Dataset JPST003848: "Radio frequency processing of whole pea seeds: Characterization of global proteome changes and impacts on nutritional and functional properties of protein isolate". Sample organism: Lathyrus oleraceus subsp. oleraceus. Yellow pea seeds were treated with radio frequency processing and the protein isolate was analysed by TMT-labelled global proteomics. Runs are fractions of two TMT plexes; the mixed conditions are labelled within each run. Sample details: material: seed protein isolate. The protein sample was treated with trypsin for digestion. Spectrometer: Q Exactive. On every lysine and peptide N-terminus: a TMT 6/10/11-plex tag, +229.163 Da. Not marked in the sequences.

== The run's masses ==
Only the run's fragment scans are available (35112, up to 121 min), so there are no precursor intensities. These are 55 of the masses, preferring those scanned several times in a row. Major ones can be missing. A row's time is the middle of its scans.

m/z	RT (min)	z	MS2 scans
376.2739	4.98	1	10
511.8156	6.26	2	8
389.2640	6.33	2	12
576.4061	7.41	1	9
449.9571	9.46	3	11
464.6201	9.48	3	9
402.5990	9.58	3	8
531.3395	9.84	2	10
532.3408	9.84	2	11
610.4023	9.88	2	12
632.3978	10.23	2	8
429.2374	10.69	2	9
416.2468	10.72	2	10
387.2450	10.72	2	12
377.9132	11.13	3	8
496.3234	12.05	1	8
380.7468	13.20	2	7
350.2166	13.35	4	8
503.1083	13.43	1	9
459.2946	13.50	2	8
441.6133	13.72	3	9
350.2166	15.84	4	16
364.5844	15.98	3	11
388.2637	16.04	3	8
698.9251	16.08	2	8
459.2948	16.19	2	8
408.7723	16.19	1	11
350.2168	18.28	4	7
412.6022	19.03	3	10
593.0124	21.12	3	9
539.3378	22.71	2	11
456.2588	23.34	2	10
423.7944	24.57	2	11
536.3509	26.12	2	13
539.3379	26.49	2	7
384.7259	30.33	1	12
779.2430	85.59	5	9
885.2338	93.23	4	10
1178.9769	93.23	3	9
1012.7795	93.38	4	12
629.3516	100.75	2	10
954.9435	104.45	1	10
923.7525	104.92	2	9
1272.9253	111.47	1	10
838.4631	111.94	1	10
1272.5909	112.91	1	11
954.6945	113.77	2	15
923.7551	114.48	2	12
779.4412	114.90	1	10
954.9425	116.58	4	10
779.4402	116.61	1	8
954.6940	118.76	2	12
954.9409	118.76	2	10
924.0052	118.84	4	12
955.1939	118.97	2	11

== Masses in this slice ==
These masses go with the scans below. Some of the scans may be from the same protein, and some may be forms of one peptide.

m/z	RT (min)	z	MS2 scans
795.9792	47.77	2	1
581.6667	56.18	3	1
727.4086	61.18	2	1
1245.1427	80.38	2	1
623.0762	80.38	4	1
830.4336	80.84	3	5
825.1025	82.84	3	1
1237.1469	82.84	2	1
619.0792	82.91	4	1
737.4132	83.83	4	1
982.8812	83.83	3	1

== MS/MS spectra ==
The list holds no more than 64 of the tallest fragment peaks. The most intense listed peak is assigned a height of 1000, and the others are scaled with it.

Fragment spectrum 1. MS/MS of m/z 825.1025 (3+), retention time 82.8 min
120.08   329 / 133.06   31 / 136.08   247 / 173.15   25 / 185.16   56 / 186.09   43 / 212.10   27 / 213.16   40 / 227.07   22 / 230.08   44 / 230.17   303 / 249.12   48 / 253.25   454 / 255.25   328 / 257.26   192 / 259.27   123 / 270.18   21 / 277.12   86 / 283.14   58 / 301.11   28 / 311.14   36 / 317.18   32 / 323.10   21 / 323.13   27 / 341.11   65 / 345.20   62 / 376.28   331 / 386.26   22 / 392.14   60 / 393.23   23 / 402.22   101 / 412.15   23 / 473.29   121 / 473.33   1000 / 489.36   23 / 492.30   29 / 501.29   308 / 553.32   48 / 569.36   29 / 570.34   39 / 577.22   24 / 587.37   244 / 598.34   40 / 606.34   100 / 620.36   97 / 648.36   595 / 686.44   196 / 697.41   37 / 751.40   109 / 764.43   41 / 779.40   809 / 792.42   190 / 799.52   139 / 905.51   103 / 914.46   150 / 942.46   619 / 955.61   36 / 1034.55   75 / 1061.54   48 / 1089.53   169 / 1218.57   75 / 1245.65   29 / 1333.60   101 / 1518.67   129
Match: DGVFMYFEDNAGVIVNPK (confidence 0.99)
From: 60S ribosomal protein L23A (KIW84_031938, A0A9D4W3X7)
Marked peaks: [(120.08, "F immonium"), (136.08, "Y immonium"), (185.16, "int(VI-CO)"), (186.09, "int(NA)"), (212.10, "int(NP)"), (213.16, "int(VI)"), (230.08, "int(DN)"), (230.17, "whole tag"), (249.12, "int(FE-CO)"), (270.18, "int(GVI)"), (277.12, "int(FE)"), (283.14, "int(YF-CO)"), (301.11, "int(DNA)"), (311.14, "int(YF)"), (345.20, "b1"), (376.28, "y1"), (392.14, "int(FED)"), (402.22, "b2"), (473.29, "a3"), (473.33, "y2"), (501.29, "b3"), (569.36, "y3-H2O"), (570.34, "y3-NH3"), (587.37, "y3"), (620.36, "a4"), (648.36, "b4"), (686.44, "y4"), (751.40, "a5"), (779.40, "b5"), (799.52, "y5"), (914.46, "a6"), (942.46, "b6"), (955.61, "y7"), (1061.54, "a7"), (1089.53, "b7"), (1218.57, "b8"), (1333.60, "b9"), (1518.67, "b11")]

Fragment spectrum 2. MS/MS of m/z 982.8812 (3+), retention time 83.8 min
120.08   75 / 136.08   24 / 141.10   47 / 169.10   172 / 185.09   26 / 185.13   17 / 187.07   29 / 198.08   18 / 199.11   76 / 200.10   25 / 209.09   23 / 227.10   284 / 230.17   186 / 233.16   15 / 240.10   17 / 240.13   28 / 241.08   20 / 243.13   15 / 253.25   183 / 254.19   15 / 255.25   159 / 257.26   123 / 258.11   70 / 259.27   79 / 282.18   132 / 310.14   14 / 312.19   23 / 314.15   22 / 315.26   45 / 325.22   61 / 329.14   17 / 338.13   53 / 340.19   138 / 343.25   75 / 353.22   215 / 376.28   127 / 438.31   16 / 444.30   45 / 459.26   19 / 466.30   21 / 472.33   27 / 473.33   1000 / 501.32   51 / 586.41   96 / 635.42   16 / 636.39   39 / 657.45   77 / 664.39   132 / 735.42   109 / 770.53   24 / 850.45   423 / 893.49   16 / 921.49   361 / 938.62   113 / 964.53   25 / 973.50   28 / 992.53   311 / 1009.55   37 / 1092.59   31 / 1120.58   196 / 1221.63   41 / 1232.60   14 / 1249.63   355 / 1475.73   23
Match: ITGYADAAQEPELFTTAPAIAIPK (confidence 0.99)
From: Aspartate transaminase aat1 (KIW84_020062, A0A9D4Y404)
Marked peaks: [(120.08, "F immonium"), (136.08, "Y immonium"), (141.10, "int(AP-CO)"), (169.10, "int(AP)"), (185.13, "int(AI)"), (187.07, "int(AD)"), (199.11, "int(EP-CO)"), (200.10, "int(AQ)"), (209.09, "int(EP-H2O)"), (227.10, "int(EP)"), (230.17, "whole tag"), (240.10, "int(QE-H2O)"), (240.13, "int(APA)"), (243.13, "int(EL)"), (258.11, "int(QE)"), (282.18, "int(PAI)"), (315.26, "a1"), (329.14, "int(AQE)"), (340.19, "int(PEL)"), (343.25, "b1"), (353.22, "int(APAI)"), (376.28, "y1"), (444.30, "b2"), (466.30, "int(PAIAI)"), (473.33, "y2"), (501.32, "b3"), (586.41, "y3"), (636.39, "a4"), (657.45, "y4"), (664.39, "b4"), (735.42, "b5"), (770.53, "y5"), (850.45, "b6"), (893.49, "a7"), (921.49, "b7"), (938.62, "y7"), (964.53, "a8"), (992.53, "b8"), (1092.59, "a9"), (1120.58, "b9"), (1221.63, "a10"), (1232.60, "b10-NH3"), (1249.63, "b10"), (1475.73, "b12")]

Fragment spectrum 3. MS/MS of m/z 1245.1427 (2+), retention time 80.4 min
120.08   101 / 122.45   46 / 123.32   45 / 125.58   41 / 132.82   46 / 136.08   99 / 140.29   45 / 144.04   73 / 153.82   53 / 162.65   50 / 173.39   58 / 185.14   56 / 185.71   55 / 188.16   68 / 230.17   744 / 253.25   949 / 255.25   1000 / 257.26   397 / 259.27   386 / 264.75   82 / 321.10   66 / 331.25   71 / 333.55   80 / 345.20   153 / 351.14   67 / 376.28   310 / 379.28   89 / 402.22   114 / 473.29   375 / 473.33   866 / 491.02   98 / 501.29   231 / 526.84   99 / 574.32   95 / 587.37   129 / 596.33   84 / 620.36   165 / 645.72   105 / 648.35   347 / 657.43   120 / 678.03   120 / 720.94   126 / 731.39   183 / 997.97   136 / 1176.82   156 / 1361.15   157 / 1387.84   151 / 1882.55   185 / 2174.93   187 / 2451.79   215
Against scan 1, the neutral mass is about 15.99 Da heavier. Recurring here: that scan's b1, b2, b3, b4, y1, y2 and y3.
Match: DGVFM(ox)YFEDNAGVIVNPK (confidence 0.90)
From: 60S ribosomal protein L23A (KIW84_031938, A0A9D4W3X7)
Marked peaks: [(120.08, "F immonium"), (136.08, "Y immonium"), (230.17, "whole tag"), (345.20, "b1"), (376.28, "y1"), (402.22, "b2"), (473.29, "a3"), (473.33, "y2"), (501.29, "b3"), (587.37, "y3"), (620.36, "a4"), (648.35, "b4"), (731.39, "b5-CH4SO")]

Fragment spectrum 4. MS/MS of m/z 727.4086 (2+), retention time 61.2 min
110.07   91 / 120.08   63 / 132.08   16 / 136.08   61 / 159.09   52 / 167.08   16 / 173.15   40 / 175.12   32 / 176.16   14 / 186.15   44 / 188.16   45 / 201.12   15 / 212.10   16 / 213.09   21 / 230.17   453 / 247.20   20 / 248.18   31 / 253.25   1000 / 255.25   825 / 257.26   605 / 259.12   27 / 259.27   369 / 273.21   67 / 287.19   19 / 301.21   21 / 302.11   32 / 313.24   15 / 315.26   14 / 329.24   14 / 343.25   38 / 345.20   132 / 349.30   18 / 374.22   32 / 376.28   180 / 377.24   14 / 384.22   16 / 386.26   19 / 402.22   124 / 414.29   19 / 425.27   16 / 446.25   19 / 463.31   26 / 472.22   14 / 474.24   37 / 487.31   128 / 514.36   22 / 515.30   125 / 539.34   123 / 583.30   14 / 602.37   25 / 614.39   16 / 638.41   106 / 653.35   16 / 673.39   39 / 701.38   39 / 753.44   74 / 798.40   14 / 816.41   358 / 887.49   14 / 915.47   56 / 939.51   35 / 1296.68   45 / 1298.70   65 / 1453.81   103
Match: DGLWDVYK (confidence 0.99)
From: Aspartate transaminase aat1 (KIW84_020062, A0A9D4Y404)
Marked peaks: [(136.08, "Y immonium"), (159.09, "W immonium"), (230.17, "whole tag"), (345.20, "b1"), (374.22, "a2"), (376.28, "y1"), (402.22, "b2"), (472.22, "int(GLWD)"), (487.31, "a3"), (515.30, "b3"), (539.34, "y2"), (638.41, "y3"), (673.39, "a4"), (701.38, "b4"), (753.44, "y4"), (798.40, "b5-H2O"), (816.41, "b5"), (915.47, "b6"), (939.51, "y5"), (1453.81, "precursor")]

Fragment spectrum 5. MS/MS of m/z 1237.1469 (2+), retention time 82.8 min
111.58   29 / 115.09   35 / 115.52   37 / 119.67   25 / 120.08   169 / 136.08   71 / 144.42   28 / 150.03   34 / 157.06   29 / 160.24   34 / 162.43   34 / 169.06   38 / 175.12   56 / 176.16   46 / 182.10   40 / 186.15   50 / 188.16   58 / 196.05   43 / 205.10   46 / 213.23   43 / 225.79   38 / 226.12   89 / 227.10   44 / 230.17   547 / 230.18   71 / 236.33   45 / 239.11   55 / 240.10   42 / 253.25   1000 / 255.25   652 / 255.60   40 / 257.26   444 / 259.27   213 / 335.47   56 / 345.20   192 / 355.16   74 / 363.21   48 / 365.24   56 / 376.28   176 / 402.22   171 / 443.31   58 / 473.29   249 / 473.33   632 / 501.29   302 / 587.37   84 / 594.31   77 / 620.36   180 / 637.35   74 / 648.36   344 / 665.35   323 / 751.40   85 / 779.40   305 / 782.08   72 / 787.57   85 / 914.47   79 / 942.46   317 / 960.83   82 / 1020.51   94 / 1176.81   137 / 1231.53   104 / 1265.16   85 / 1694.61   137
The same neutral mass as scan 1, in a different charge state and at about the same time. Shared peaks include that scan's b2, b3, b4, b5, b6, y1, y2 and y3.
Match: DGVFMYFEDNAGVIVNPK (confidence 0.99)
From: 60S ribosomal protein L23A (KIW84_031938, A0A9D4W3X7)
Marked peaks: [(120.08, "F immonium"), (136.08, "Y immonium"), (230.17, "whole tag"), (345.20, "b1"), (376.28, "y1"), (402.22, "b2"), (473.29, "a3"), (473.33, "y2"), (501.29, "b3"), (587.37, "y3"), (620.36, "a4"), (648.36, "b4"), (751.40, "a5"), (779.40, "b5"), (914.47, "a6"), (942.46, "b6")]

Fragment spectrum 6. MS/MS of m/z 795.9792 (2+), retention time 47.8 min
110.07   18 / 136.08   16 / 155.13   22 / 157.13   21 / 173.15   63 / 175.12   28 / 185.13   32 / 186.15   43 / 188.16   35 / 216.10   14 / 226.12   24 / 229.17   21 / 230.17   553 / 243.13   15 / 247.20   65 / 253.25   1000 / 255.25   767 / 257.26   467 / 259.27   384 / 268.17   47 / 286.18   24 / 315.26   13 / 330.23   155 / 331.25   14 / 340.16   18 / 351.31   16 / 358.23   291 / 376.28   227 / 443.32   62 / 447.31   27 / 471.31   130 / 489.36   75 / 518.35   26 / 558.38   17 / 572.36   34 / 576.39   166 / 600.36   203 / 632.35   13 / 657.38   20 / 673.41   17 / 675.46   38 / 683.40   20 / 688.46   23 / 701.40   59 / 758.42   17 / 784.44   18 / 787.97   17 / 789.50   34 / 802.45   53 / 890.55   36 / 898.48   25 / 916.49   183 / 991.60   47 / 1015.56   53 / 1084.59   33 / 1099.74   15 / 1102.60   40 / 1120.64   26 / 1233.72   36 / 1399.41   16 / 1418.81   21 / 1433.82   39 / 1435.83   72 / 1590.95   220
Match: QLETTNVSLK (confidence 0.99)
From: NAD-dependent epimerase/dehydratase domain-containing protein (KIW84_063948, A0A9D4WA96)
Marked peaks: [(230.17, "whole tag"), (330.23, "a1"), (358.23, "b1"), (376.28, "y1"), (443.32, "a2"), (471.31, "b2"), (489.36, "y2"), (558.38, "y3-H2O"), (572.36, "a3"), (576.39, "y3"), (600.36, "b3"), (673.41, "a4"), (675.46, "y4"), (683.40, "b4-H2O"), (701.40, "b4"), (784.44, "b5-H2O"), (789.50, "y5"), (802.45, "b5"), (890.55, "y6"), (898.48, "b6-H2O"), (916.49, "b6"), (991.60, "y7"), (1015.56, "b7"), (1084.59, "b8-H2O"), (1102.60, "b8"), (1120.64, "y8"), (1233.72, "y9"), (1590.95, "precursor")]

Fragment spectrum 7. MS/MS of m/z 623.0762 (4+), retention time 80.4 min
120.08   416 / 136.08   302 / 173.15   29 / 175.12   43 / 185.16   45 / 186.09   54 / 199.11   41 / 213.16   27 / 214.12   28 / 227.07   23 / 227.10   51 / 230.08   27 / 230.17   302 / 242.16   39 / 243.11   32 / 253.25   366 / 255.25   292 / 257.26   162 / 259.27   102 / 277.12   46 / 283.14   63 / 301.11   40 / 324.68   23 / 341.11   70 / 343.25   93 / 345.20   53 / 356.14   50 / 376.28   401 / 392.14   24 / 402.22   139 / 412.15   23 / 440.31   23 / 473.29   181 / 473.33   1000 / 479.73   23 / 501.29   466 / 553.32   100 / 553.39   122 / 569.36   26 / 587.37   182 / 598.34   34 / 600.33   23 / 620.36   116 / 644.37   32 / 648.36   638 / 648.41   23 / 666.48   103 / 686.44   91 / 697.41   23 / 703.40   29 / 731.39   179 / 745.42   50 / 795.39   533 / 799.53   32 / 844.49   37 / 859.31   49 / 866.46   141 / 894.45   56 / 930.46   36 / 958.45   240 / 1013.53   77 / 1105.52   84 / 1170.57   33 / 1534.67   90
The same neutral mass as scan 3, in a different charge state and at about the same time. The peaks in common include scan 3's b1, b2, b3, b4, y1, y2 and y3.
Match: DGVFM(ox)YFEDNAGVIVNPK (confidence 0.99)
From: 60S ribosomal protein L23A (KIW84_031938, A0A9D4W3X7)
Marked peaks: [(120.08, "F immonium"), (136.08, "Y immonium"), (185.16, "int(VI-CO)"), (186.09, "int(NA)"), (213.16, "int(VI)"), (214.12, "int(VN)"), (230.08, "int(DN)"), (230.17, "whole tag"), (243.11, "int(NAG)"), (277.12, "int(FE)"), (301.11, "int(DNA)"), (345.20, "b1"), (376.28, "y1"), (392.14, "int(FED)"), (402.22, "b2"), (473.29, "a3"), (473.33, "y2"), (501.29, "b3"), (569.36, "y3-H2O"), (587.37, "y3"), (620.36, "a4"), (648.36, "b4"), (686.44, "y4"), (731.39, "b5-CH4SO"), (795.39, "b5"), (799.53, "y5"), (894.45, "b6-CH4SO"), (930.46, "a6"), (958.45, "b6"), (1105.52, "b7"), (1170.57, "b8-CH4SO"), (1534.67, "b11")]

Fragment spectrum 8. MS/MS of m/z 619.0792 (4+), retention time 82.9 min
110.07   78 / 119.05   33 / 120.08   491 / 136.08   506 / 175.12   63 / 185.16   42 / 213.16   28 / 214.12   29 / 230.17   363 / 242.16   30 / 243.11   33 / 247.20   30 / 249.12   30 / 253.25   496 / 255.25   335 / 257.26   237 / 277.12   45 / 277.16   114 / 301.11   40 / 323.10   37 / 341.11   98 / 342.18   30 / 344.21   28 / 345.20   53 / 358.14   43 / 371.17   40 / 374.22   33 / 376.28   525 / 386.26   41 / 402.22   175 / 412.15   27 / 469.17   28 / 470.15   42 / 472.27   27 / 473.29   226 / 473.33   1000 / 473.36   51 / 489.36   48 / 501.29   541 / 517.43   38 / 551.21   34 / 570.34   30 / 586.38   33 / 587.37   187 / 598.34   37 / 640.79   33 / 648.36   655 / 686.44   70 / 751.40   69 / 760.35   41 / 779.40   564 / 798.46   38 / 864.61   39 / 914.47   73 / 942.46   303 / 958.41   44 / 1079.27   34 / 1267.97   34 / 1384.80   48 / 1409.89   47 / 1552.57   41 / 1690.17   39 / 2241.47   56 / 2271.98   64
Same neutral mass as scan 1, in a different charge state and at about the same time. Recurring here: that scan's b3, b4, b5, b6, y1, y2, y3 and y4.
Match: DGVFMYFEDNAGVIVNPK (confidence 0.99)
From: 60S ribosomal protein L23A (KIW84_031938, A0A9D4W3X7)
Marked peaks: [(120.08, "F immonium"), (136.08, "Y immonium"), (185.16, "int(VI-CO)"), (213.16, "int(VI)"), (214.12, "int(VN)"), (230.17, "whole tag"), (243.11, "int(NAG)"), (249.12, "int(FE-CO)"), (277.12, "int(FE)"), (301.11, "int(DNA)"), (342.18, "int(NAGV)"), (345.20, "b1"), (358.14, "int(DNAG)"), (374.22, "a2"), (376.28, "y1"), (402.22, "b2"), (473.29, "a3"), (473.33, "y2"), (501.29, "b3"), (570.34, "y3-NH3"), (587.37, "y3"), (648.36, "b4"), (686.44, "y4"), (751.40, "a5"), (779.40, "b5"), (914.47, "a6"), (942.46, "b6")]

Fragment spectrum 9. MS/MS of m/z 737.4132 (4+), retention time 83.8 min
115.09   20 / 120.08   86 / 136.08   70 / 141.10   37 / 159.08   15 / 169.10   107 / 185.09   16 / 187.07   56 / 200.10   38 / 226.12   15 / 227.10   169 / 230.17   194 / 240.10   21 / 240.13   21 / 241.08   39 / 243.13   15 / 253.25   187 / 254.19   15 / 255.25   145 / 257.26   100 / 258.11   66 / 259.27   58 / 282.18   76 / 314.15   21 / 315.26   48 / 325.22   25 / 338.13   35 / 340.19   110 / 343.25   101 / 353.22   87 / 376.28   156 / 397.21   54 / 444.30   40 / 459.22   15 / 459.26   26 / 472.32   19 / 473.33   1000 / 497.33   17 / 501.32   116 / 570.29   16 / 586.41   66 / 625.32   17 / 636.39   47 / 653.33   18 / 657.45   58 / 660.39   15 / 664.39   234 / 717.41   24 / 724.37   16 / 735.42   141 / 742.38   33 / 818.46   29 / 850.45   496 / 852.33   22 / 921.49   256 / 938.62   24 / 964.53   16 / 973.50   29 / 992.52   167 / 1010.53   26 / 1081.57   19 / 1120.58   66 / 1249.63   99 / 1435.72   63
Same neutral mass as scan 2, in a different charge state and at about the same time. Shared peaks include scan 2's b8, b9, b10, y1, y2, y3, y4 and y7.
Match: ITGYADAAQEPELFTTAPAIAIPK (confidence 0.99)
From: Aspartate transaminase aat1 (KIW84_020062, A0A9D4Y404)
Marked peaks: [(120.08, "F immonium"), (136.08, "Y immonium"), (141.10, "int(AP-CO)"), (159.08, "int(TG)"), (169.10, "int(AP)"), (187.07, "int(AD)"), (200.10, "int(AQ)"), (227.10, "int(EP)"), (230.17, "whole tag"), (240.10, "int(QE-H2O)"), (240.13, "int(APA)"), (243.13, "int(EL)"), (258.11, "int(QE)"), (282.18, "int(PAI)"), (315.26, "a1"), (340.19, "int(PEL)"), (343.25, "b1"), (353.22, "int(APAI)"), (376.28, "y1"), (444.30, "b2"), (473.33, "y2"), (501.32, "b3"), (586.41, "y3"), (636.39, "a4"), (657.45, "y4"), (664.39, "b4"), (717.41, "b5-H2O"), (735.42, "b5"), (850.45, "b6"), (921.49, "b7"), (938.62, "y7"), (964.53, "a8"), (992.52, "b8"), (1120.58, "b9"), (1249.63, "b10")]

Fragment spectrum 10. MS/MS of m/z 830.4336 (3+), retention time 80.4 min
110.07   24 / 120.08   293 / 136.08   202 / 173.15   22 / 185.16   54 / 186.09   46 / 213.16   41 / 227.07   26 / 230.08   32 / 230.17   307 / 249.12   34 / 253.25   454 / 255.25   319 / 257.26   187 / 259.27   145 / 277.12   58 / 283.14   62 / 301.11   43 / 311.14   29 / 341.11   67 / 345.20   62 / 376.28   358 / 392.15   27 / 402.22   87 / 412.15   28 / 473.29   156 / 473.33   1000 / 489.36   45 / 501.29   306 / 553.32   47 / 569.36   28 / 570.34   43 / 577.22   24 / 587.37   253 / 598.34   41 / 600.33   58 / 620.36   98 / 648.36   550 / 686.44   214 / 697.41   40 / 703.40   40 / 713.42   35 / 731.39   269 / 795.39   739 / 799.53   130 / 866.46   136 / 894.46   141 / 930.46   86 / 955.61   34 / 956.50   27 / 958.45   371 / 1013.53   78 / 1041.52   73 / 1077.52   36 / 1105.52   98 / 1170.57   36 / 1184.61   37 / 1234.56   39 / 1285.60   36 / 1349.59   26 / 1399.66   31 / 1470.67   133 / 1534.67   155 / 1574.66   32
Same neutral mass as scan 7, at another charge and at about the same time. Shared peaks include that scan's b6, b7, b11, y1, y2, y3, y4 and y5.
Match: DGVFM(ox)YFEDNAGVIVNPK (confidence 0.99)
From: 60S ribosomal protein L23A (KIW84_031938, A0A9D4W3X7)
Marked peaks: [(120.08, "F immonium"), (136.08, "Y immonium"), (185.16, "int(VI-CO)"), (186.09, "int(NA)"), (213.16, "int(VI)"), (230.08, "int(DN)"), (230.17, "whole tag"), (249.12, "int(FE-CO)"), (277.12, "int(FE)"), (283.14, "int(YF-CO)"), (301.11, "int(DNA)"), (311.14, "int(YF)"), (345.20, "b1"), (376.28, "y1"), (392.15, "int(FED)"), (402.22, "b2"), (473.29, "a3"), (473.33, "y2"), (501.29, "b3"), (569.36, "y3-H2O"), (570.34, "y3-NH3"), (587.37, "y3"), (620.36, "a4"), (648.36, "b4"), (686.44, "y4"), (731.39, "b5-CH4SO"), (795.39, "b5"), (799.53, "y5"), (894.46, "b6-CH4SO"), (930.46, "a6"), (955.61, "y7"), (958.45, "b6"), (1041.52, "b7-CH4SO"), (1077.52, "a7"), (1105.52, "b7"), (1170.57, "b8-CH4SO"), (1234.56, "b8"), (1285.60, "b9-CH4SO"), (1349.59, "b9"), (1470.67, "b11-CH4SO"), (1534.67, "b11"), (1574.66, "b12-NH3")]

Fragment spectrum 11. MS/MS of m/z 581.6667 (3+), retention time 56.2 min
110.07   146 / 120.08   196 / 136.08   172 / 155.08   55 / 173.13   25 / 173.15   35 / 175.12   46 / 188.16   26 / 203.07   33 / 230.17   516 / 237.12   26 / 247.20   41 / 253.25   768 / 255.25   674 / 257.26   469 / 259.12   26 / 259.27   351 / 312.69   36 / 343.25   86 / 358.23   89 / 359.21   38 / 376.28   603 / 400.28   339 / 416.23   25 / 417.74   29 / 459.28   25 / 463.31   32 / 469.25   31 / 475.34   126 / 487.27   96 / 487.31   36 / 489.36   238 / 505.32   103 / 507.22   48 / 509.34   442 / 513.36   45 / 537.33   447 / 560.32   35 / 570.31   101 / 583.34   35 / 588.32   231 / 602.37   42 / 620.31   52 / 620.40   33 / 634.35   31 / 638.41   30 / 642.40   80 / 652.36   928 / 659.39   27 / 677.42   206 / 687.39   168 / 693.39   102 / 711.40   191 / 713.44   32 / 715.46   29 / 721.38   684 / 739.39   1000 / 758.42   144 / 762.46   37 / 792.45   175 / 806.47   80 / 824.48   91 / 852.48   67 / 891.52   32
Match: LGHDSLVDGMLK (confidence 0.99)
From: Aspartate transaminase aat1 (KIW84_020062, A0A9D4Y404)
Marked peaks: [(110.07, "H immonium"), (203.07, "int(DS)"), (230.17, "whole tag"), (343.25, "b1"), (376.28, "y1"), (400.28, "b2"), (417.74, "b6-H2O 2+"), (489.36, "y2"), (509.34, "a3"), (537.33, "b3"), (620.40, "y3"), (634.35, "b4-H2O"), (652.36, "b4"), (677.42, "y4"), (711.40, "a5"), (721.38, "b5-H2O"), (739.39, "b5"), (792.45, "y5"), (824.48, "a6"), (852.48, "b6"), (891.52, "y6")]

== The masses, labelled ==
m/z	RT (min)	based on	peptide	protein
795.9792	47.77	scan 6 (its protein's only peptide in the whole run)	QLETTNVSLK	NAD-dependent epimerase/dehydratase domain-containing protein (A0A9D4WA96) (rests on one peptide)
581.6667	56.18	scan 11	LGHDSLVDGMLK	Aspartate transaminase aat1 (A0A9D4Y404)
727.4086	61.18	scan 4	DGLWDVYK	Aspartate transaminase aat1 (A0A9D4Y404)
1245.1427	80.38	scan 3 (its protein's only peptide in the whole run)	DGVFM(ox)YFEDNAGVIVNPK	60S ribosomal protein L23A (A0A9D4W3X7) (rests on one peptide)
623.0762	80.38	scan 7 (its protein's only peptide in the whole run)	DGVFM(ox)YFEDNAGVIVNPK	60S ribosomal protein L23A (A0A9D4W3X7) (rests on one peptide)
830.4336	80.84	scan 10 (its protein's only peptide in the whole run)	DGVFM(ox)YFEDNAGVIVNPK	60S ribosomal protein L23A (A0A9D4W3X7) (rests on one peptide)
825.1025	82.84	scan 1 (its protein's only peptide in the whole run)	DGVFMYFEDNAGVIVNPK	60S ribosomal protein L23A (A0A9D4W3X7) (rests on one peptide)
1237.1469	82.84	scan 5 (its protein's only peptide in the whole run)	DGVFMYFEDNAGVIVNPK	60S ribosomal protein L23A (A0A9D4W3X7) (rests on one peptide)
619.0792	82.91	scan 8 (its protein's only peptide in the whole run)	DGVFMYFEDNAGVIVNPK	60S ribosomal protein L23A (A0A9D4W3X7) (rests on one peptide)
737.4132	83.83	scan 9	ITGYADAAQEPELFTTAPAIAIPK	Aspartate transaminase aat1 (A0A9D4Y404)
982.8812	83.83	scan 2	ITGYADAAQEPELFTTAPAIAIPK	Aspartate transaminase aat1 (A0A9D4Y404)

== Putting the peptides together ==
- Scans 2, 4, 9 and 11: 3 peptides of Aspartate transaminase aat1 (KIW84_020062, A0A9D4Y404). These scans cover residues 146-165 and 289-312 of its 406 residues.